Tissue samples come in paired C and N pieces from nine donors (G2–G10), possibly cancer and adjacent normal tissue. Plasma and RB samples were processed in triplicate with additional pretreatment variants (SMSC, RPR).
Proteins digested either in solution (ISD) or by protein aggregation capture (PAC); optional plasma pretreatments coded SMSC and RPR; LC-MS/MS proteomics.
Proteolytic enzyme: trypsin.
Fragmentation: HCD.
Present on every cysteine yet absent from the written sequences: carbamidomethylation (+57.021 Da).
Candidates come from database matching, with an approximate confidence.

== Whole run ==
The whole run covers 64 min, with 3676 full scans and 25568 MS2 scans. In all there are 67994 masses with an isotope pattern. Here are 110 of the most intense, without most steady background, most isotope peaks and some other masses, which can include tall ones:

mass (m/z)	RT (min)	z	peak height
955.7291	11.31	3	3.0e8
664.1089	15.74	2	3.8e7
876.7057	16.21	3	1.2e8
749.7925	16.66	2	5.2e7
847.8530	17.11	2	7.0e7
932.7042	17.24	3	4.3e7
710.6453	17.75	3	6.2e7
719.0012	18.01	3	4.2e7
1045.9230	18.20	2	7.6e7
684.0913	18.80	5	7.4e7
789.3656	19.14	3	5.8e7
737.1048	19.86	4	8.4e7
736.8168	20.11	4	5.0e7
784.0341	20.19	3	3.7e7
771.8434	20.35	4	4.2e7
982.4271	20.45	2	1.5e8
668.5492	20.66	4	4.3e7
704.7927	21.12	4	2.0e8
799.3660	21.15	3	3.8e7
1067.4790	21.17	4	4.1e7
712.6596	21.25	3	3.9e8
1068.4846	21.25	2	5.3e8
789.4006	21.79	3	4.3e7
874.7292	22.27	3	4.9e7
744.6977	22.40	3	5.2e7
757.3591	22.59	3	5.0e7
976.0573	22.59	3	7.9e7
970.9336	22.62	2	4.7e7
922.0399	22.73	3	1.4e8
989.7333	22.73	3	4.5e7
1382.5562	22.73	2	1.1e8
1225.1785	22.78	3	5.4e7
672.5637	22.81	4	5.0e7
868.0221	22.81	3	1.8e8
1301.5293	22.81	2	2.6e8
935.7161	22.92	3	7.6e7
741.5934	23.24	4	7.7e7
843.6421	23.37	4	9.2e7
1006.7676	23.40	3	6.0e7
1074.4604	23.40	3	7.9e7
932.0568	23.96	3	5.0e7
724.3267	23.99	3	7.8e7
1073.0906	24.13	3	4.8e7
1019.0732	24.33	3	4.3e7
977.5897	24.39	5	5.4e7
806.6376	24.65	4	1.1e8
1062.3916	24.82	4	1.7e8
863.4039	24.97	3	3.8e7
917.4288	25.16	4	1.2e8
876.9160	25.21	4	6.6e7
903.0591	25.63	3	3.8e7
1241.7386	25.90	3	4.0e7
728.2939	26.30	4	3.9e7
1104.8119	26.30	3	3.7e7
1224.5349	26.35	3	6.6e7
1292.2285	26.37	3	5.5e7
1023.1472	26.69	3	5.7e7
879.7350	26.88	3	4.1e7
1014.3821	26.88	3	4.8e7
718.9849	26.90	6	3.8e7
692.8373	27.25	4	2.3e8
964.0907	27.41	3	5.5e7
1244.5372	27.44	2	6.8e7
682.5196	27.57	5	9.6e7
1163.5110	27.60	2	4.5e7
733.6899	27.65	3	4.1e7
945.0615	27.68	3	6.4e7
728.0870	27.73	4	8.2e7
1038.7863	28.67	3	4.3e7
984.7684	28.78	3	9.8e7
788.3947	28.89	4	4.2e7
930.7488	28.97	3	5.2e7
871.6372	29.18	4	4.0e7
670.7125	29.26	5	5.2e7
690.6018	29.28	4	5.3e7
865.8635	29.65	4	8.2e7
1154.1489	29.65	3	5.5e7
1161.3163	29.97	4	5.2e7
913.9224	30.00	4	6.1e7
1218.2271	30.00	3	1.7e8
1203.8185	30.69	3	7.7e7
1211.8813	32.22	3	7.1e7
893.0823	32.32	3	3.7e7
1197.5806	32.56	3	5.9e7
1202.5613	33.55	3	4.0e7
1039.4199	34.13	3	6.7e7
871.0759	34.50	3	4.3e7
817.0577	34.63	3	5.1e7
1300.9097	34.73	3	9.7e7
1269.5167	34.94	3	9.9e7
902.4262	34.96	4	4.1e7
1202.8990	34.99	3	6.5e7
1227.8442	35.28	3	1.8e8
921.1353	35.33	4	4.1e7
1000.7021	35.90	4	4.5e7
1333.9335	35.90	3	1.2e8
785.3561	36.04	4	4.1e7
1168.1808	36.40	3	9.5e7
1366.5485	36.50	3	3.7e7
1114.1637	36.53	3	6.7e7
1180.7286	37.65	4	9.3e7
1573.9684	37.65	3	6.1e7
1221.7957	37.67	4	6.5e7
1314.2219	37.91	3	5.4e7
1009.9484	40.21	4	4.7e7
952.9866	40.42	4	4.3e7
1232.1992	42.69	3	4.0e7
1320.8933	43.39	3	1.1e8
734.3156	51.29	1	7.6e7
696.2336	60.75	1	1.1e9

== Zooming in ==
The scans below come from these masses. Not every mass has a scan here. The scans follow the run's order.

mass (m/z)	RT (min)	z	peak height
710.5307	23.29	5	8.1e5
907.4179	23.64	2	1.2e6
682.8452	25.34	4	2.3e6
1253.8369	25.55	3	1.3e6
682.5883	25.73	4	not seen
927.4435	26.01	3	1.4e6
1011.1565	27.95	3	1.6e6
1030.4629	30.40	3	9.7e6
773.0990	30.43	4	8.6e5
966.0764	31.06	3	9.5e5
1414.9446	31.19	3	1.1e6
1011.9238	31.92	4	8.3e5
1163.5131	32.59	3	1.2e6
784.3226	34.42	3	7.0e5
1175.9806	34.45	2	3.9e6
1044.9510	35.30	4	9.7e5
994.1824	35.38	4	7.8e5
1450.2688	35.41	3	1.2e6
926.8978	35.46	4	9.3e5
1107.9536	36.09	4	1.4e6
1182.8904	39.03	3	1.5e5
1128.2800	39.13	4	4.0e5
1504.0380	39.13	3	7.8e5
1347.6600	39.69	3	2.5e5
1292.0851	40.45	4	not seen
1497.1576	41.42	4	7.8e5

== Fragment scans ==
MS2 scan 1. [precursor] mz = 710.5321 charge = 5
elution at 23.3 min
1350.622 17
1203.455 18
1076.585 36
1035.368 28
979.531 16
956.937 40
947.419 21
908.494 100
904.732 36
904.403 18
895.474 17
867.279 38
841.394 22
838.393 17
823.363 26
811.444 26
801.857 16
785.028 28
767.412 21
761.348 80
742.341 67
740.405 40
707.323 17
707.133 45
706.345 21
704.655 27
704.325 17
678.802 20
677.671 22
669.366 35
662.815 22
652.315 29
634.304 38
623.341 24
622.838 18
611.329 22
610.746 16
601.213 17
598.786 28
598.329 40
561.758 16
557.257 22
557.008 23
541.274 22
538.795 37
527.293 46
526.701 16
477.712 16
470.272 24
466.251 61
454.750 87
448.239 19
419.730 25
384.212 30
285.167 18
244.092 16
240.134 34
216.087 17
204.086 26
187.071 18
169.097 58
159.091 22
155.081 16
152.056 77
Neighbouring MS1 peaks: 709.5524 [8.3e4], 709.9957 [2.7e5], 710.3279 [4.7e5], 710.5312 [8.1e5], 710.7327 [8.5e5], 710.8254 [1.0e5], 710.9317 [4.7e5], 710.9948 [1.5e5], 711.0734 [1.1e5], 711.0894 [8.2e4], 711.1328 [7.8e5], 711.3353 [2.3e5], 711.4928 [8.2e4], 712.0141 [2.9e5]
Ions assigned: 159.091 (Imm-W) | 240.134 (internal PAA) | 244.092 (internal GGE) | 285.167 (b2) | 384.212 (b8++) | 419.730 (b9++) | 448.239 (b10++) | 466.251 (y4) | 541.274 (b12++) | 598.786 (b13++) | 611.329 (b6) | 634.304 (b14++) | 652.315 (y6) | 662.815 (b15++) | 742.341 (y22+++) | 761.348 (y23+++) | 767.412 (b8) | 785.028 (b26+++) | 823.363 (y25+++) | 838.393 (y7) | 841.394 (y16++) | 895.474 (b10) | 956.937 (y19++) | 1350.622 (y13)
Peptide: QRPAGTVGAGGEDAGPSQSSGPPHGPAASEWGEPHGR [0.90]

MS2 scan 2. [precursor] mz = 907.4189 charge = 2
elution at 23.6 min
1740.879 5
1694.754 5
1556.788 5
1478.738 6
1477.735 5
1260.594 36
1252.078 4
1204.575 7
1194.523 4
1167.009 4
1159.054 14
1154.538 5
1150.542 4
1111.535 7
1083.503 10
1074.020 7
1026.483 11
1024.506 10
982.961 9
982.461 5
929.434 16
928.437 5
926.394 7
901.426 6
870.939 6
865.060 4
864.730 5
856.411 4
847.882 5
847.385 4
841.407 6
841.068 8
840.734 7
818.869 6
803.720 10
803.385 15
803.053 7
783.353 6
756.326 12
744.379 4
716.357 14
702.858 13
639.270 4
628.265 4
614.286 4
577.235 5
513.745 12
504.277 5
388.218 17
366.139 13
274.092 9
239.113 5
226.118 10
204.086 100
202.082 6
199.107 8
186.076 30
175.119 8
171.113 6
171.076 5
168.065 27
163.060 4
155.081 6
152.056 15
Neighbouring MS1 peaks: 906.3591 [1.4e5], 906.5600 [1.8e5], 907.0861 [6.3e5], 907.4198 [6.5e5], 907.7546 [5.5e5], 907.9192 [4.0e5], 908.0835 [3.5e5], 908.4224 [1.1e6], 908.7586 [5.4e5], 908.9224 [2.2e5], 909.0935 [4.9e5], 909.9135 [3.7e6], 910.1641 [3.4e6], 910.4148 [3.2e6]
Ions assigned: -
Peptide: unidentified

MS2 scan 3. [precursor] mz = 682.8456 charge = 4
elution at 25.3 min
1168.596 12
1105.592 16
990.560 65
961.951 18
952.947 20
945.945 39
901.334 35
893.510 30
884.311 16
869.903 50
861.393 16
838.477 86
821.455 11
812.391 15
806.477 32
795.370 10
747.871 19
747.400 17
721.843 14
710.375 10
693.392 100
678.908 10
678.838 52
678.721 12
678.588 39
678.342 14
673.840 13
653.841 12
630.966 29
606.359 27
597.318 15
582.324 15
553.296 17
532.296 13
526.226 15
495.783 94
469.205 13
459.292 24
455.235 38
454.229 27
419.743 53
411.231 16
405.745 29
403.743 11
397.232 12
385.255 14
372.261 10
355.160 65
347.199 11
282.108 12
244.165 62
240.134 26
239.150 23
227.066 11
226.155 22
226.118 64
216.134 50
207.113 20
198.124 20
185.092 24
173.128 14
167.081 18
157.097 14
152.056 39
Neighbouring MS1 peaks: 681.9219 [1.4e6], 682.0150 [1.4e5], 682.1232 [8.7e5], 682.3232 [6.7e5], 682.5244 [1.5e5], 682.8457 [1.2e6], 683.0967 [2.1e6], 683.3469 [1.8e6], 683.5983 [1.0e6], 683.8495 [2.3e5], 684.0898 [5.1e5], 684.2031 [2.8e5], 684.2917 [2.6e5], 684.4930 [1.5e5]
Ions assigned: 157.097 (internal PS-CO) | 167.081 (internal PS-H2O) | 185.092 (internal PS) | 198.124 (internal PQ-CO) | 216.134 (internal SK) | 226.118 (internal PQ) | 226.155 (y2-H2O) | 239.150 (b2-H2O) | 240.134 (b2-NH3) | 244.165 (y2) | 347.199 (y6++) | 355.160 (internal PQE) | 372.261 (y3) | 385.255 (b3) | 403.743 (y7++) | 411.231 (b7-NH3++) | 419.743 (b7++) | 454.229 (internal PQEV) | 455.235 (b12+++) | 459.292 (y4) | 469.205 (internal PQEN) | 495.783 (y9++) | 526.226 (internal PQENG) | 532.296 (b9++) | 553.296 (y10++) | 606.359 (y5) | 630.966 (y17+++) | 653.841 (b11++) | 673.840 (b12-NH3++) | 678.342 (parent-H2O++++) | 678.588 (parent-NH3++++) | 678.838 (parent-NH3++++ isotope) | 693.392 (y6) | 747.871 (b13++) | 806.477 (y7) | 812.391 (b14++) | 821.455 (b7-NH3) | 838.477 (b7) | 861.393 (b15-NH3++) | 869.903 (b15++) | 893.510 (y8) | 945.945 (y17++) | 952.947 (b17-H2O++) | 961.951 (b17++) | 990.560 (y9) | 1105.592 (y10)
Peptide: KQKPQEVPQENGMEDPSISFSKPK [0.99]

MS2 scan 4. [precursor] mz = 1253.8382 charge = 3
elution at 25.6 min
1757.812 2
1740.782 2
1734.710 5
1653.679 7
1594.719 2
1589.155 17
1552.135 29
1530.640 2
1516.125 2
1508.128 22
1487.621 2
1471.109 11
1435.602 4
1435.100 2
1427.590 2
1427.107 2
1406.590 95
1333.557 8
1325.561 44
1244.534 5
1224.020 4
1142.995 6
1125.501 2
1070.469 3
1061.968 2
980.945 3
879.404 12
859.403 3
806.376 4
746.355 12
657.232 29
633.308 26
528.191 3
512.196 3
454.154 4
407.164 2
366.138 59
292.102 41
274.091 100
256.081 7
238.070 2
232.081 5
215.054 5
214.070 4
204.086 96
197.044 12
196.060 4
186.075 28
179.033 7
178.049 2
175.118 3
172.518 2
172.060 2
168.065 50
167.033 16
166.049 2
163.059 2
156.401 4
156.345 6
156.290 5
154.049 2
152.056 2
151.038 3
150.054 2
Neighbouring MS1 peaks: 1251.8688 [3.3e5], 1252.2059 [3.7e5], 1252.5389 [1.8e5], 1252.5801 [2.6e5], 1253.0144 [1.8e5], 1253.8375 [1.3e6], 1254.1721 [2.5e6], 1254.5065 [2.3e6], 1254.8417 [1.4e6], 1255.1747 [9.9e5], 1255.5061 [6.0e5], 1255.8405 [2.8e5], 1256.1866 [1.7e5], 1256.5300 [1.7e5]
Ions assigned: -
Peptide: unidentified

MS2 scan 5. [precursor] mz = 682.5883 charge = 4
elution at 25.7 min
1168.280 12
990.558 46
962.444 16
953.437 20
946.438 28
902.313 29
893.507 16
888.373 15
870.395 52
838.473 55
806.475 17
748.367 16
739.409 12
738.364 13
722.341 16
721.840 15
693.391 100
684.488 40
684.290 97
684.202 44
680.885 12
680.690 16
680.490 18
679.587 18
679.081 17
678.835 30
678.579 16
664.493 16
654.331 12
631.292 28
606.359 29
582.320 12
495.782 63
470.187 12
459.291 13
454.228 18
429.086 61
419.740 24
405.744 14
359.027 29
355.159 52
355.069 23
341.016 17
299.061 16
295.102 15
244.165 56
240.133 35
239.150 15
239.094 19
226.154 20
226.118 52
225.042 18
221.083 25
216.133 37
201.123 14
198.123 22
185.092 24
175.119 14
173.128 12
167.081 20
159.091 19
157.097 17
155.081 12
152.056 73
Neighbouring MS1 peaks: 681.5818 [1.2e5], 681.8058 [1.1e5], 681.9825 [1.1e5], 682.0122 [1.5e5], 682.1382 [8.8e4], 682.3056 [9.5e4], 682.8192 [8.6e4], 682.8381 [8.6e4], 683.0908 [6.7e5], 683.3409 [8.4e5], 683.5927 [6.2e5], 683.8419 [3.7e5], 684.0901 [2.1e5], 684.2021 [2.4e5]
Ions assigned: 226.154 (y2-H2O) | 239.150 (b2-H2O) | 240.133 (b2-NH3) | 244.165 (y2) | 355.159 (internal PQE) | 419.740 (b7++) | 454.228 (internal PQEV) | 459.291 (y4) | 495.782 (y9++) | 606.359 (y5) | 693.391 (y6) | 739.409 (b6) | 806.475 (y7) | 838.473 (b7) | 893.507 (y8) | 990.558 (y9)
Peptide: KQKPQEVPQEN(-nh3)GM(ox)EDPSISFSKPK [0.20]; else KQKPQEVPQ(-nh3)ENGM(ox)EDPSISFSKPK [0.15]; else KQKPQEVP(ox)QEN(-nh3)GMEDPSISFSKPK [0.05]

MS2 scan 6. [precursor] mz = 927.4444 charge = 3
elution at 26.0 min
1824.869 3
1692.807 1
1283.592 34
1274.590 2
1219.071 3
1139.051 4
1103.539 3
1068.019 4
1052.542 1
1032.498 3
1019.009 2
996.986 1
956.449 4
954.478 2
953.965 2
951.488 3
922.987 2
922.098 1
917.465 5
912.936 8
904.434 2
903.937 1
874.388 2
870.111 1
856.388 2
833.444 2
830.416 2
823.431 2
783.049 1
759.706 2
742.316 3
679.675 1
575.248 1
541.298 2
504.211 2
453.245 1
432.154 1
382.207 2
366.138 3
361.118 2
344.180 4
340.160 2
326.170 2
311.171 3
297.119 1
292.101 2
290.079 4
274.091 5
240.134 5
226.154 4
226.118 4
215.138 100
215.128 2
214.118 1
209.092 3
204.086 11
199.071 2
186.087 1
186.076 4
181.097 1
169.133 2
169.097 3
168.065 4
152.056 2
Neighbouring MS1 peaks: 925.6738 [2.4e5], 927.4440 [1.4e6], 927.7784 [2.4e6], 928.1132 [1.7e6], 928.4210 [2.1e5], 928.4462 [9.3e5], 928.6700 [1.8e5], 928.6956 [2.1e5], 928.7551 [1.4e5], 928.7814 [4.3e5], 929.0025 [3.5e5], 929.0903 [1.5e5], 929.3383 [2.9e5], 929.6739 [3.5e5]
Ions assigned: 169.097 (internal PA) | 186.087 (internal GQ) | 214.118 (internal AAA) | 215.138 (y2) | 226.118 (internal PQ) | 226.154 (internal PK) | 240.134 (internal PAA) | 290.079 (internal CE) | 311.171 (internal PAAA) | 326.170 (y3-H2O) | 340.160 (internal PQN) | 344.180 (y3) | 361.118 (internal ACE) | 382.207 (internal PAAAA) | 432.154 (internal AACE) | 453.245 (internal PAAAAA) | 504.211 (y4) | 575.248 (y5) | 874.388 (b9) | 903.937 (b18-H2O++) | 904.434 (b18-H2O++ isotope) | 912.936 (b18++) | 953.965 (y19++) | 956.449 (y10) | 996.986 (b20++) | 1032.498 (b21++) | 1068.019 (b22++) | 1103.539 (b23++) | 1139.051 (b24++) | 1219.071 (b25++) | 1274.590 (b26-H2O++) | 1283.592 (b26++) | 1824.869 (b18)
Peptide: GSSPQNTTTPKPSVEGQQPAAAAACEPV [0.90]

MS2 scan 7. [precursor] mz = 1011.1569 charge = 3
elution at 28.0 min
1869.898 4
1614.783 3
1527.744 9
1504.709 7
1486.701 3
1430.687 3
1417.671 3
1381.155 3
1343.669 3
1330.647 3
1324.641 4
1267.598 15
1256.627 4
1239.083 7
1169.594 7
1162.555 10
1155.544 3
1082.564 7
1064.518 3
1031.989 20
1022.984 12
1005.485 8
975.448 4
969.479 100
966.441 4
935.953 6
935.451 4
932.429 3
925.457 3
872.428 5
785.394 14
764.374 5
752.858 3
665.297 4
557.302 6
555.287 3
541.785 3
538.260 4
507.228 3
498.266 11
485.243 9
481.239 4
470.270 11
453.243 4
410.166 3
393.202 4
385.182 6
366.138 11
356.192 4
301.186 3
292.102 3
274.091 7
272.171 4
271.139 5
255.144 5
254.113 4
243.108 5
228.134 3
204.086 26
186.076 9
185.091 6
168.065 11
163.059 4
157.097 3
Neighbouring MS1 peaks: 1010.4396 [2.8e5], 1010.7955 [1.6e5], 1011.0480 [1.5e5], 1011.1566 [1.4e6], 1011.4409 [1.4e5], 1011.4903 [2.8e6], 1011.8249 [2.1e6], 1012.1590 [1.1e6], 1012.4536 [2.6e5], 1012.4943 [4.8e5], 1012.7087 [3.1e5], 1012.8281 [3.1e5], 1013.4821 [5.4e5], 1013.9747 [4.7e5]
Ions assigned: 157.097 (internal SP-CO) | 185.091 (internal SP) | 228.134 (internal NL) | 243.108 (internal QN) | 254.113 (b3-NH3) | 255.144 (y2-NH3) | 271.139 (b3) | 272.171 (y2) | 356.192 (y3-NH3) | 385.182 (b4) | 393.202 (y7++) | 453.243 (y4-NH3) | 470.270 (y4) | 481.239 (b5-NH3) | 485.243 (y9++) | 498.266 (b5) | 507.228 (internal PASGHG) | 538.260 (b6-NH3) | 541.785 (y10++) | 555.287 (b6) | 557.302 (y5) | 752.858 (b17++) | 764.374 (y15++) | 785.394 (y7) | 872.428 (y8) | 935.451 (y19++) | 935.953 (y19++ isotope) | 966.441 (b22-H2O++) | 969.479 (y9) | 975.448 (b22++) | 1005.485 (parent-NH3+++) | 1022.984 (b23-H2O++) | 1031.989 (b23++) | 1082.564 (y10) | 1162.555 (b13) | 1169.594 (y11) | 1239.083 (y26++) | 1256.627 (y12) | 1267.598 (y27++) | 1330.647 (b15) | 1343.669 (y13) | 1381.155 (y29++) | 1417.671 (b16) | 1430.687 (y14) | 1486.701 (b17-H2O) | 1504.709 (b17) | 1527.744 (y15) | 1614.783 (y16) | 1869.898 (y19)
Peptide: AAQNLGPASGHGTPASSPSSSSLPSPMSPTPR [0.99]

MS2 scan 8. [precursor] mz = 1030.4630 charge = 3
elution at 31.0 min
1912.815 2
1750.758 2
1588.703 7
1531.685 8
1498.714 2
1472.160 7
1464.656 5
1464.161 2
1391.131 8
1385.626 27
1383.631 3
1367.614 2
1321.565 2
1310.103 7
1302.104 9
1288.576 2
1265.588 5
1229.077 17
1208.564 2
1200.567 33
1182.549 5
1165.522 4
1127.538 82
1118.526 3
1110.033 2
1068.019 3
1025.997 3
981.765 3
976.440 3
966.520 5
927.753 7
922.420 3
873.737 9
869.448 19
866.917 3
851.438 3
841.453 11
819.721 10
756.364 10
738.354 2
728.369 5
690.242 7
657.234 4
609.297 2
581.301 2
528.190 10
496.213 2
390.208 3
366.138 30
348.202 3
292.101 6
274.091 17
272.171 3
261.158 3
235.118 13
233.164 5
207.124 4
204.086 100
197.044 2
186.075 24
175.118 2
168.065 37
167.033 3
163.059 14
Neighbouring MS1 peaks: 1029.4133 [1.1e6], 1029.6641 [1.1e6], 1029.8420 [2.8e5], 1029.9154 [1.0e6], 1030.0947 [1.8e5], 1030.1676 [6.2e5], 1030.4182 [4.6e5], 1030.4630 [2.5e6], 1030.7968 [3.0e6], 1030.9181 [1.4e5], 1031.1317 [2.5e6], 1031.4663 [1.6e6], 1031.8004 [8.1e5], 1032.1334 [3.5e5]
Ions assigned: 168.065 (HexNAc-2H2O) | 175.118 (y1) | 186.075 (HexNAc-H2O) | 204.086 (HexNAc) | 207.124 (internal PH-CO) | 233.164 (a2) | 235.118 (internal PH) | 261.158 (b2) | 348.202 (internal PHL) | 366.138 (HexHexNAc) | 390.208 (y4) | 528.190 (Hex2HexNAc) | 728.369 (a7) | 738.354 (b7-H2O) | 756.364 (b7) | 819.721 (Y2+++) | 841.453 (a8) | 851.438 (b8-H2O) | 866.917 (b16++) | 869.448 (b8) | 873.737 (Y3+++) | 927.753 (Y4+++) | 981.765 (Y5+++) | 1025.997 (Y0++) | 1127.538 (Y1++) | 1165.522 (y11-NH3) | 1182.549 (y11) | 1200.567 (Y1+Fuc++) | 1229.077 (Y2++) | 1302.104 (Y2+Fuc++) | 1310.103 (Y3++) | 1391.131 (Y4++) | 1472.160 (Y5++)
Peptide: FLSSSPHLPPSSYFNASGR with an N-glycan of about 1038 Da, composition not settled [0.90]

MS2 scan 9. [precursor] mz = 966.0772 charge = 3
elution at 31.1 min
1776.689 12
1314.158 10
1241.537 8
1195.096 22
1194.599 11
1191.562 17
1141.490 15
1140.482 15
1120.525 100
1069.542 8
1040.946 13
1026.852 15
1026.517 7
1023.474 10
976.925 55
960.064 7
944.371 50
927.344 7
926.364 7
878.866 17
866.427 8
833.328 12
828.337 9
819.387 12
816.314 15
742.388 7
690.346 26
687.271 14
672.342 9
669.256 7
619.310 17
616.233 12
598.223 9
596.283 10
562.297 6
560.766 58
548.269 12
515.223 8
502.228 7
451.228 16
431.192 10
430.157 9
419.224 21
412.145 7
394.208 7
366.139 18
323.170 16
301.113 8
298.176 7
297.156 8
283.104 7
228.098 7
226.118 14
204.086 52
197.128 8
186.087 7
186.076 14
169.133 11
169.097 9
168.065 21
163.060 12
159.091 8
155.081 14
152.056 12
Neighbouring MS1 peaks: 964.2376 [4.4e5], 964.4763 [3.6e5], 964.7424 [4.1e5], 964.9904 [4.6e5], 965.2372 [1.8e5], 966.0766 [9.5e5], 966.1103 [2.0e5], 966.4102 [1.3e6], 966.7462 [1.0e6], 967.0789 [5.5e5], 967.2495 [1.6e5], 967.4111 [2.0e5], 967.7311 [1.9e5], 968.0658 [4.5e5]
Ions assigned: 155.081 (internal PG) | 159.091 (Imm-W) | 169.097 (internal AP) | 169.133 (internal PV-CO) | 186.087 (internal GQ) | 197.128 (internal PV) | 226.118 (internal QP) | 298.176 (internal PVT) | 301.113 (internal DGQ) | 412.145 (b4-H2O) | 419.224 (y4) | 430.157 (b4) | 431.192 (internal PGFE) | 502.228 (internal PGFEA) | 515.223 (internal QWAE) | 548.269 (y5) | 560.766 (y11++) | 596.283 (y12++) | 598.223 (b5-H2O) | 616.233 (b5) | 619.310 (y6) | 669.256 (b6-H2O) | 687.271 (b6) | 690.346 (y7) | 816.314 (b7) | 819.387 (y8) | 828.337 (y16++) | 878.866 (y17++) | 926.364 (b8-H2O) | 927.344 (b8-NH3) | 944.371 (b8) | 960.064 (parent-H2O+++) | 976.925 (y19++) | 1023.474 (y10) | 1040.946 (y20++) | 1120.525 (y11) | 1140.482 (b10) | 1141.490 (b10 isotope) | 1191.562 (y12) | 1241.537 (b11) | 1776.689 (b16)
Peptide: EDGQWAEQPVTGCSCAPGFEAAEGNTK [0.99]

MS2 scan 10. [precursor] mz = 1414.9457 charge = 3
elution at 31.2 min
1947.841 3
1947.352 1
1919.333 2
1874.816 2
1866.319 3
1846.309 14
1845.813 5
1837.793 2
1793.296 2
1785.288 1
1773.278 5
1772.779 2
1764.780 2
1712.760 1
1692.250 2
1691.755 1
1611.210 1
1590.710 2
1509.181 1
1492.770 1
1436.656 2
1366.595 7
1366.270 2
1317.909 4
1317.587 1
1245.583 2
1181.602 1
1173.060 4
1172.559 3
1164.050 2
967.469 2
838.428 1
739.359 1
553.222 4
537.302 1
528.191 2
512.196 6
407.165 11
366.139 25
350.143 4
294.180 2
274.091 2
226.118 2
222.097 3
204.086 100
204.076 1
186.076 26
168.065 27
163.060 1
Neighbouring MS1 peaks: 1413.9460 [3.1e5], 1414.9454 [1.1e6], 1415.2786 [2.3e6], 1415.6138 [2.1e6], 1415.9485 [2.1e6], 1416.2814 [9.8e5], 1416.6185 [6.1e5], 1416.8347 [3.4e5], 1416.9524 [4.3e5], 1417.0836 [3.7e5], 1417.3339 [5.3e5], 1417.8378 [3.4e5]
Ions assigned: 168.065 (HexNAc-2H2O) | 186.076 (HexNAc-H2O) | 204.086 (HexNAc) | 226.118 (internal PQ) | 294.180 (y2) | 366.139 (HexHexNAc) | 512.196 (HexHexNAcFuc) | 528.191 (Hex2HexNAc) | 537.302 (y4) | 553.222 (b5-NH3) | 739.359 (y6) | 838.428 (y7) | 967.469 (y8) | 1172.559 (Y1++) | 1173.060 (Y1++ isotope) | 1181.602 (y10) | 1245.583 (Y1+Fuc++)
Peptide: QDTPQYNLTIEVSDKDFK with an N-glycan of about 2102 Da, composition not settled [0.90]

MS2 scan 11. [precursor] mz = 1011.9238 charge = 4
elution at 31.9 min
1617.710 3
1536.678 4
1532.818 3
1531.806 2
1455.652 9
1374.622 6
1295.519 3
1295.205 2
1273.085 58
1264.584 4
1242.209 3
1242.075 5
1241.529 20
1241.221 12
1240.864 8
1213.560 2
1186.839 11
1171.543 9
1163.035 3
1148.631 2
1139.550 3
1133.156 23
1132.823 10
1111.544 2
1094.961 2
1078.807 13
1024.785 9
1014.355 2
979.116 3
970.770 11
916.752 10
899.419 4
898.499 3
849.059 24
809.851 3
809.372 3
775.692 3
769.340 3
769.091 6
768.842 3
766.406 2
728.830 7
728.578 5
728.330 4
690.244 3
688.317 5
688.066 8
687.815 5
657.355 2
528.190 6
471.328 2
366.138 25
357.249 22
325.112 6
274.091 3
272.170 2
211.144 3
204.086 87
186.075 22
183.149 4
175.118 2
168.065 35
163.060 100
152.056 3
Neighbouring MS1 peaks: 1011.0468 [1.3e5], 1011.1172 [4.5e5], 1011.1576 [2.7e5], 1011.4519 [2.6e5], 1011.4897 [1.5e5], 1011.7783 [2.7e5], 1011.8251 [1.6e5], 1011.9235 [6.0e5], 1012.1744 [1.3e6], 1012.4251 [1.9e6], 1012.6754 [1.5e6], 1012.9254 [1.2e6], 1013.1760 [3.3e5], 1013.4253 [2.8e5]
Ions assigned: 168.065 (HexNAc-2H2O) | 183.149 (internal PL-CO) | 186.075 (HexNAc-H2O) | 204.086 (HexNAc) | 211.144 (internal PL) | 357.249 (y3) | 366.138 (HexHexNAc) | 528.190 (Hex2HexNAc) | 657.355 (y6) | 687.815 (Y2++++) | 688.066 (Y2++++ isotope) | 688.317 (Y2++++ 2nd isotope) | 728.330 (Y3++++) | 728.578 (Y3++++ isotope) | 728.830 (Y3++++ 2nd isotope) | 766.406 (y13++) | 768.842 (Y4++++) | 769.091 (Y4++++ isotope) | 769.340 (Y4++++ 2nd isotope) | 849.059 (Y1+++) | 898.499 (y8) | 916.752 (Y2+++) | 970.770 (Y3+++) | 1024.785 (Y4+++) | 1078.807 (Y5+++) | 1148.631 (y10) | 1171.543 (Y0++) | 1273.085 (Y1++) | 1374.622 (Y2++) | 1455.652 (Y3++) | 1531.806 (y13) | 1532.818 (y13 isotope) | 1536.678 (Y4++) | 1617.710 (Y5++)
Peptide: YGNMTEDHVM(ox)HLLQNADPLK with an N-glycan of about 1703 Da, composition not settled [0.90]

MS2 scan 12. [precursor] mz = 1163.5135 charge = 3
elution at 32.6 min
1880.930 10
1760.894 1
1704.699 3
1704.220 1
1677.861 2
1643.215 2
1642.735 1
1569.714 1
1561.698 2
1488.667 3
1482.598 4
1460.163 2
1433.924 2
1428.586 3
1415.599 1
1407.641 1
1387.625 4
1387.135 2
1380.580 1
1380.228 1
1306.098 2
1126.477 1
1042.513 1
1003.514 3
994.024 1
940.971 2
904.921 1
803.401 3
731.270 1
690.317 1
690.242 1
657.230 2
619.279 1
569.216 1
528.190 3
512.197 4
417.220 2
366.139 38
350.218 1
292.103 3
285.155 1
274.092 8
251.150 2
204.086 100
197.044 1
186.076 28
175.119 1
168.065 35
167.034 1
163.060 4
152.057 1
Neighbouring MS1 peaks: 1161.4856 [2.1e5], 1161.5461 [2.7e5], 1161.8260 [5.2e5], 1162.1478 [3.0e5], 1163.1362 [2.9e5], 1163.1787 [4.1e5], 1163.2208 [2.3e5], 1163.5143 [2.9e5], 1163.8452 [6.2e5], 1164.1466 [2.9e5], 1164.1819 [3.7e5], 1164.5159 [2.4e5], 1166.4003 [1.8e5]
Ions assigned: 168.065 (HexNAc-2H2O) | 175.119 (y1) | 186.076 (HexNAc-H2O) | 204.086 (HexNAc) | 285.155 (b3) | 366.139 (HexHexNAc) | 417.220 (y4) | 512.197 (HexHexNAcFuc) | 528.190 (Hex2HexNAc) | 619.279 (y6) | 690.317 (y7) | 803.401 (y8) | 940.971 (Y1++) | 1003.514 (y10) | 1042.513 (Y2++) | 1677.861 (Y0) | 1880.930 (Y1)
Peptide: NGIYNITVLASDQGGR carrying about 1810 Da of N-glycan of unsettled composition, taking the precursor as the M+1 isotope peak [0.90]

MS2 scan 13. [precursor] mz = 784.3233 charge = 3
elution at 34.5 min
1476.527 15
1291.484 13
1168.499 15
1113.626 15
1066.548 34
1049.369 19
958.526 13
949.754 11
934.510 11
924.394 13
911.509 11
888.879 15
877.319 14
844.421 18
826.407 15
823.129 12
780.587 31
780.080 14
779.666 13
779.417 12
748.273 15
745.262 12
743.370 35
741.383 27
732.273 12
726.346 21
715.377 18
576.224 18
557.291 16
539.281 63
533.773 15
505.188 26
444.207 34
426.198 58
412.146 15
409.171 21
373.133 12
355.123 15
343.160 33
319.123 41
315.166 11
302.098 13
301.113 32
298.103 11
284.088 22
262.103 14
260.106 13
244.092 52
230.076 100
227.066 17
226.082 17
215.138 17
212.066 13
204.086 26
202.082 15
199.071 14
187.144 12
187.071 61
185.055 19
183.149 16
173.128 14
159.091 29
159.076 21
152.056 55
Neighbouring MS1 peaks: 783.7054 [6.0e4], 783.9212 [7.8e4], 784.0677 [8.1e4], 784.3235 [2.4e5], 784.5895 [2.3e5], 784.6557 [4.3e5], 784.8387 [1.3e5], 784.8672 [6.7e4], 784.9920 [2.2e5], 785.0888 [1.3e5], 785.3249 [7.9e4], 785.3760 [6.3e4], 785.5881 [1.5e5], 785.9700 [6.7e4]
Ions assigned: 159.076 (internal EG-CO) | 159.091 (Imm-W) | 187.071 (internal EG) | 187.144 (internal LT-CO) | 202.082 (a2) | 212.066 (b2-H2O) | 215.138 (internal LT) | 230.076 (b2) | 244.092 (y2-H2O) | 262.103 (y2) | 301.113 (y3-H2O) | 302.098 (y3-NH3) | 315.166 (a3) | 319.123 (y3) | 343.160 (b3) | 373.133 (internal EGDA) | 426.198 (b4-H2O) | 444.207 (b4) | 505.188 (y5) | 539.281 (b5-H2O) | 557.291 (b5) | 576.224 (y6) | 715.377 (a6) | 726.346 (b6-NH3) | 743.370 (b6) | 748.273 (y8) | 826.407 (b7-H2O) | 844.421 (b7) | 877.319 (y9) | 1049.369 (y11)
Peptide: DNLTLWTSENQGDEGDAGEGEN [0.99]

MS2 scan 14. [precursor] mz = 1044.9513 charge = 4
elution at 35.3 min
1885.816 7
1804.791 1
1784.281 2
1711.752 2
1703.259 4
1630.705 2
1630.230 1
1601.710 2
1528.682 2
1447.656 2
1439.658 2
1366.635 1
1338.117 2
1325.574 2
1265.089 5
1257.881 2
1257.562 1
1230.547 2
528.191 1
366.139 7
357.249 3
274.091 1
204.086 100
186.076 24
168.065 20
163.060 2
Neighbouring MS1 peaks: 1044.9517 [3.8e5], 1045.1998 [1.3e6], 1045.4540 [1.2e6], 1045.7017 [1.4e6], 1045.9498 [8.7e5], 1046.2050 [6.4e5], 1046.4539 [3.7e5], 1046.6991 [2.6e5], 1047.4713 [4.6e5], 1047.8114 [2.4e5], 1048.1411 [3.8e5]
Ions assigned: -
Peptide: no reliable match

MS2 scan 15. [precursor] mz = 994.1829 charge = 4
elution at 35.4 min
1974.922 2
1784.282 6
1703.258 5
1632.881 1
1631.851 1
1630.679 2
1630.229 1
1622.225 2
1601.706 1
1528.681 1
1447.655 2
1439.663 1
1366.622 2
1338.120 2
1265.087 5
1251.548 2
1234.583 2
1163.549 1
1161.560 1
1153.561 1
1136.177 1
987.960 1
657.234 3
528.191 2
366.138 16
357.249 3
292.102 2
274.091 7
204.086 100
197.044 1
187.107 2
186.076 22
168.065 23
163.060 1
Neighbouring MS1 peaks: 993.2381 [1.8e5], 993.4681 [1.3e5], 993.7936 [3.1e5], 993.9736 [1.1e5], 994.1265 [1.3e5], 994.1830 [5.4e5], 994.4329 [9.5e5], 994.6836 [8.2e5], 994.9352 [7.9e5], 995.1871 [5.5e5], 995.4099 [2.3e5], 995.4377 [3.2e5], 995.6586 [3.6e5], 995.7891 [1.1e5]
Ions assigned: -
Peptide: unknown

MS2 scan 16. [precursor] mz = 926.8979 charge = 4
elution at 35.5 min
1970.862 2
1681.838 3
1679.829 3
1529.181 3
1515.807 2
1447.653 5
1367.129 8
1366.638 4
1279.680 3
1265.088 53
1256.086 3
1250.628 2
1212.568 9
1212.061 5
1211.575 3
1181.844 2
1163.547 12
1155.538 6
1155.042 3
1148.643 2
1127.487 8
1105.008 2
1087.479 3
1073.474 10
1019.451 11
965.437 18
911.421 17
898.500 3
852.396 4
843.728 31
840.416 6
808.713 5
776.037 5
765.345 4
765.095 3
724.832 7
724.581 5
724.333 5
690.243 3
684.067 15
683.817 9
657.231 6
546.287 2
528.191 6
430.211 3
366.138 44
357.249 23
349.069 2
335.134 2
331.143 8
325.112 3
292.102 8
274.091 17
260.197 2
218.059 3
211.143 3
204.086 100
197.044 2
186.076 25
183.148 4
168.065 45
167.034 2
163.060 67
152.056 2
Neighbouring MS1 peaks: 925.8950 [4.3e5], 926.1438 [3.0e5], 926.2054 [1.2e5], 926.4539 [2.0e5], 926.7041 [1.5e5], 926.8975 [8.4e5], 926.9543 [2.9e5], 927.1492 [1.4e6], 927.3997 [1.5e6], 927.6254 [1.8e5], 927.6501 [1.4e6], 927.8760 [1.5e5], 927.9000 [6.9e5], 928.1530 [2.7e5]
Ions assigned: 168.065 (HexNAc-2H2O) | 183.148 (internal PL-CO) | 186.076 (HexNAc-H2O) | 204.086 (HexNAc) | 211.143 (internal PL) | 260.197 (y2) | 335.134 (b3) | 357.249 (y3) | 366.138 (HexHexNAc) | 528.191 (Hex2HexNAc) | 683.817 (Y2++++) | 684.067 (Y2++++ isotope) | 724.333 (Y3++++) | 724.581 (Y3++++ isotope) | 724.832 (Y3++++ 2nd isotope) | 776.037 (Y0+++) | 843.728 (Y1+++) | 898.500 (y8) | 911.421 (Y2+++) | 965.437 (Y3+++) | 1019.451 (Y4+++) | 1073.474 (Y5+++) | 1148.643 (y10) | 1163.547 (Y0++) | 1265.088 (Y1++) | 1279.680 (y11) | 1366.638 (Y2++) | 1367.129 (Y2++ isotope) | 1447.653 (Y3++) | 1515.807 (y13)
Peptide: YGNMTEDHVMHLLQNADPLK plus an N-glycan near 1378 Da; its composition is open [0.90]

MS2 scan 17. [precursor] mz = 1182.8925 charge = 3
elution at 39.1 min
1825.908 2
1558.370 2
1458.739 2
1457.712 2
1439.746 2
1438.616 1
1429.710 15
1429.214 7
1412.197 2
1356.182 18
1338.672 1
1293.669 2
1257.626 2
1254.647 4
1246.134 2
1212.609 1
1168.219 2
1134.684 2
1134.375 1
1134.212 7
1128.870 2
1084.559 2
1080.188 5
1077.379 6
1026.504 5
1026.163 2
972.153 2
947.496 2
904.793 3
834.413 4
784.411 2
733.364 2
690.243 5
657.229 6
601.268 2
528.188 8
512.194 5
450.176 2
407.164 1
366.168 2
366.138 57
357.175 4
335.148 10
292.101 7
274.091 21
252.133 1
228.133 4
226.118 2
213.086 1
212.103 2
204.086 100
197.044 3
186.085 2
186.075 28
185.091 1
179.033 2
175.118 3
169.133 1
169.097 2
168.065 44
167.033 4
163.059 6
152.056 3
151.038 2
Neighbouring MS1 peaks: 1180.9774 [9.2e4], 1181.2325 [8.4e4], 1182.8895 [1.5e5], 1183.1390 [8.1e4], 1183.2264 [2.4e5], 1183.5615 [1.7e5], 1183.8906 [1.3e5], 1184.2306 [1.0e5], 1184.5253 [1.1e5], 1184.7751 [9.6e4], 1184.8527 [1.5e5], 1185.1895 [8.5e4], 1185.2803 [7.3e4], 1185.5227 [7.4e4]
Ions assigned: 168.065 (HexNAc-2H2O) | 175.118 (y1) | 186.075 (HexNAc-H2O) | 204.086 (HexNAc) | 228.133 (b2) | 335.148 (y2) | 357.175 (b3) | 366.138 (HexHexNAc) | 450.176 (y3) | 512.194 (HexHexNAcFuc) | 528.188 (Hex2HexNAc) | 733.364 (y6) | 834.413 (y7) | 947.496 (y8) | 972.153 (Y2+++) | 1026.163 (Y3+++) | 1026.504 (Y3+++ isotope) | 1080.188 (Y4+++) | 1084.559 (y9) | 1134.212 (Y5+++) | 1212.609 (y10) | 1254.647 (Y0++) | 1356.182 (Y1++) | 1429.214 (Y1+Fuc++) | 1429.710 (Y1+Fuc++ isotope) | 1439.746 (y12) | 1457.712 (Y2++) | 1825.908 (y16)
Peptide: VQEVLNGTEVNLQHLTALVDCR plus an N-glycan near 1038 Da; its composition is open [0.90]

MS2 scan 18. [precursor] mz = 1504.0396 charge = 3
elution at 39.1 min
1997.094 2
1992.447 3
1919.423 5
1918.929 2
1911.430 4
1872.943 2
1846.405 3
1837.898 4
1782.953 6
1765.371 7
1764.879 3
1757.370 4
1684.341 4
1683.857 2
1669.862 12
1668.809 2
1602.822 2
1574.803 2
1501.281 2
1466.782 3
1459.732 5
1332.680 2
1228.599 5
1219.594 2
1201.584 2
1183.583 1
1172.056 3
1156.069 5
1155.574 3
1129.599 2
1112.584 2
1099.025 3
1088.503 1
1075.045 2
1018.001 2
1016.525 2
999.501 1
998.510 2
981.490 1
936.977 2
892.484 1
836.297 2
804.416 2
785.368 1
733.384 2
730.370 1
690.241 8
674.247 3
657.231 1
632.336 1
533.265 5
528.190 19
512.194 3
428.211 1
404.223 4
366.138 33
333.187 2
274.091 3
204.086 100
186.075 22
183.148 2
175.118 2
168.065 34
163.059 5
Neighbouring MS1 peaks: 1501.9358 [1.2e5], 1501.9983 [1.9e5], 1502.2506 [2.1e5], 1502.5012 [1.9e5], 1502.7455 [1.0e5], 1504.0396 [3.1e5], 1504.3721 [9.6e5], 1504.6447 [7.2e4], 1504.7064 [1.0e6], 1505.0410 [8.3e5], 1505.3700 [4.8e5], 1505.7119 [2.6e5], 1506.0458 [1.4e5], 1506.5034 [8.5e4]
Ions assigned: -
Peptide: unknown

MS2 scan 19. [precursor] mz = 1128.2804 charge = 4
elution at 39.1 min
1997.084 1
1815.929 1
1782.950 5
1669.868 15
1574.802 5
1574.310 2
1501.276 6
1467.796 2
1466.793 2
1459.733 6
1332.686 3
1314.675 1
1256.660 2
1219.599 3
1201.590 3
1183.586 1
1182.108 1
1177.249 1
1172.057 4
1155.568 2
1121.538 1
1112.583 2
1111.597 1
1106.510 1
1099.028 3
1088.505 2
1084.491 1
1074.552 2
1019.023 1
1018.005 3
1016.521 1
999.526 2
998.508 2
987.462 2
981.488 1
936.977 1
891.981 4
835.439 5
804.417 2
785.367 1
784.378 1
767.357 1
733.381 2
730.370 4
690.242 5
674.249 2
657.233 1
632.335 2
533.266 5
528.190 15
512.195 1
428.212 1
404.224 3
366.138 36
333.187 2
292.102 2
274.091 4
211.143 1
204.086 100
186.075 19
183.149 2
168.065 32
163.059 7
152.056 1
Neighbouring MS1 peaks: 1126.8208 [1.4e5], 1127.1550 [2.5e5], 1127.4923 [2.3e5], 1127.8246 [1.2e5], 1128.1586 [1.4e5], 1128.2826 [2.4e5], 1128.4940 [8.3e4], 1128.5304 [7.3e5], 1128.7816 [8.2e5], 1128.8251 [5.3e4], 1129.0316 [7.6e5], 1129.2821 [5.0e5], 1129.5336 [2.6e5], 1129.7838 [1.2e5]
Ions assigned: 168.065 (HexNAc-2H2O) | 183.149 (internal LP-CO) | 186.075 (HexNAc-H2O) | 204.086 (HexNAc) | 211.143 (internal LP) | 333.187 (y3) | 366.138 (HexHexNAc) | 404.224 (y4) | 428.212 (b4) | 512.195 (HexHexNAcFuc) | 528.190 (Hex2HexNAc) | 533.266 (y5) | 632.335 (y6) | 733.381 (y7) | 784.378 (b8-H2O) | 785.367 (b8-NH3) | 804.417 (y8) | 998.508 (b10-H2O) | 1016.521 (b10) | 1111.597 (b11-H2O) | 1112.583 (b11-NH3) | 1256.660 (y12) | 1466.793 (y14) | 1467.796 (y14 isotope) | 1501.276 (Y2++) | 1574.310 (Y2+Fuc++) | 1574.802 (Y2+Fuc++ isotope)
Peptide: EANLTSSVTILPLPLQNATVEAGTR plus an N-glycan near 1915 Da; its composition is open [0.90]

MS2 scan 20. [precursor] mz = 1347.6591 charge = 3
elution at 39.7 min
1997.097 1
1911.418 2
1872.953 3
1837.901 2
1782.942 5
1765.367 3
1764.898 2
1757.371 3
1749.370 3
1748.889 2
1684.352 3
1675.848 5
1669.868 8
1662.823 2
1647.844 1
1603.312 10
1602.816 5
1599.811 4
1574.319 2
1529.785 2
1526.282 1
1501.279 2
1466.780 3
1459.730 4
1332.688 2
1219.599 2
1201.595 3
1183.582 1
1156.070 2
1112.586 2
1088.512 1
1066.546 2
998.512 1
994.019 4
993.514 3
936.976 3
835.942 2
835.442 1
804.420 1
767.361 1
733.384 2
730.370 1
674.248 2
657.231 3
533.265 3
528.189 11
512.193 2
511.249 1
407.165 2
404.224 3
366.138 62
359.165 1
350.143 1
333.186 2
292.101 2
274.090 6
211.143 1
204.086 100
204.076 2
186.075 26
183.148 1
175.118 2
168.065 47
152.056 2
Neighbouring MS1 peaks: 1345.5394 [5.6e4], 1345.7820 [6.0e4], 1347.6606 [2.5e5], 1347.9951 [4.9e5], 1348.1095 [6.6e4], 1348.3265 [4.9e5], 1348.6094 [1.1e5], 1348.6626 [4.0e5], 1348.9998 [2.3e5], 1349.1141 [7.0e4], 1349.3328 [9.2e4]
Ions assigned: -
Peptide: unidentified

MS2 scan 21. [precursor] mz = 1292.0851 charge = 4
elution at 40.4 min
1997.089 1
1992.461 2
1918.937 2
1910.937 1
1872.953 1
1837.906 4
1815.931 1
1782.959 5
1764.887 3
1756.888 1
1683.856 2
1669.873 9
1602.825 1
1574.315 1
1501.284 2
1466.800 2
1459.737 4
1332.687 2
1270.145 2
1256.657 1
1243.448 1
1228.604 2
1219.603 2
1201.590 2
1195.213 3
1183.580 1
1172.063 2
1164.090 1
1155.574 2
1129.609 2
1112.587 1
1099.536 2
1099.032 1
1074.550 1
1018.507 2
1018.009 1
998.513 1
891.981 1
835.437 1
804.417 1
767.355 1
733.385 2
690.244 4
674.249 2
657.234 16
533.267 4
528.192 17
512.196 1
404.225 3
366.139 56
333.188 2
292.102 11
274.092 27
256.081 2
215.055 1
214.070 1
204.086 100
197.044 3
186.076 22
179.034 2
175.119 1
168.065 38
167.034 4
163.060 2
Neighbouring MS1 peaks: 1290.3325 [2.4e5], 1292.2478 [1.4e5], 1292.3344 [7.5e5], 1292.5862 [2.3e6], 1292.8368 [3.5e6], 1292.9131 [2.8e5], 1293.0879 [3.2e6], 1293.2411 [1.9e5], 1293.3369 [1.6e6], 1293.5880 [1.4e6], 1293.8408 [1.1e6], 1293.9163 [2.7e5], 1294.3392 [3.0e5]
Ions assigned: -
Peptide: not identified

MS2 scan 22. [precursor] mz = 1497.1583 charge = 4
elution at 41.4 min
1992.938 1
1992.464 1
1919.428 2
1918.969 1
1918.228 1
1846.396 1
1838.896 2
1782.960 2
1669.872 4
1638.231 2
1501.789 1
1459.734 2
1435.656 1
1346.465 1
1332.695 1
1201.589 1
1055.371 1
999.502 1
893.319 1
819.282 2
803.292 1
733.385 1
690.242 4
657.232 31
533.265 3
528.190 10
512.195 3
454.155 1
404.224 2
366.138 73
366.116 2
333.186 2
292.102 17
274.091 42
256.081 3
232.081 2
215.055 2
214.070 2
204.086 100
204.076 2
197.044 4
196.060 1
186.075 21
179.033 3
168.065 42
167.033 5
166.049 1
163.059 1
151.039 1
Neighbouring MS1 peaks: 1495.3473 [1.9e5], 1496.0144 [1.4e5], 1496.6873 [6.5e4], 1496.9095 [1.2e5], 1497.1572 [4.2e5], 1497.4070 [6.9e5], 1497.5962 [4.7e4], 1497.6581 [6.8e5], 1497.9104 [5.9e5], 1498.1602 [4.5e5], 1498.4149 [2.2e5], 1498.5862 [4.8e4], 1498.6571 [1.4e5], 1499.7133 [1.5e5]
Ions assigned: -
Peptide: no reliable match

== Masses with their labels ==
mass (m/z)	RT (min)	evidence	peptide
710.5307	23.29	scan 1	QRPAGTVGAGGEDAGPSQSSGPPHGPAASEWGEPHGR
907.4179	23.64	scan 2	no label
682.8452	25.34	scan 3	KQKPQEVPQENGMEDPSISFSKPK
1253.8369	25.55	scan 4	no label
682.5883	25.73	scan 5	KQKPQEVPQEN(-nh3)GM(ox)EDPSISFSKPK (only a guess)
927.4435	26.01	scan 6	GSSPQNTTTPKPSVEGQQPAAAAACEPV
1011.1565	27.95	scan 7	AAQNLGPASGHGTPASSPSSSSLPSPMSPTPR
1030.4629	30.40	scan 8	FLSSSPHLPPSSYFNASGR with an N-glycan of about 1038 Da, composition not settled
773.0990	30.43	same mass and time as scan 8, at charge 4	FLSSSPHLPPSSYFNASGR plus an N-glycan near 1038 Da; its composition is open
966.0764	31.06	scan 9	EDGQWAEQPVTGCSCAPGFEAAEGNTK
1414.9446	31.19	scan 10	QDTPQYNLTIEVSDKDFK plus an N-glycan near 2102 Da; its composition is open
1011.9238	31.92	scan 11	YGNMTEDHVM(ox)HLLQNADPLK, glycosylated (about 1703 Da of glycan, composition uncertain)
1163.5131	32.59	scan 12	NGIYNITVLASDQGGR carrying about 1810 Da of N-glycan of unsettled composition, taking the precursor as the M+1 isotope peak
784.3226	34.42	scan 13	DNLTLWTSENQGDEGDAGEGEN
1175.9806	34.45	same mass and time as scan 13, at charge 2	DNLTLWTSENQGDEGDAGEGEN
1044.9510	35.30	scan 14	no label
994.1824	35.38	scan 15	no label
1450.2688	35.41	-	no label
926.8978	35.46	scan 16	YGNMTEDHVMHLLQNADPLK with an N-glycan of about 1378 Da, composition not settled
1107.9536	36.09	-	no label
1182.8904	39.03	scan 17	VQEVLNGTEVNLQHLTALVDCR, glycosylated (about 1038 Da of glycan, composition uncertain)
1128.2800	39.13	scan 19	EANLTSSVTILPLPLQNATVEAGTR with an N-glycan of about 1915 Da, composition not settled
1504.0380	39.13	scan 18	no label
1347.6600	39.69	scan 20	no label
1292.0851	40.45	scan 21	no label
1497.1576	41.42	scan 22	no label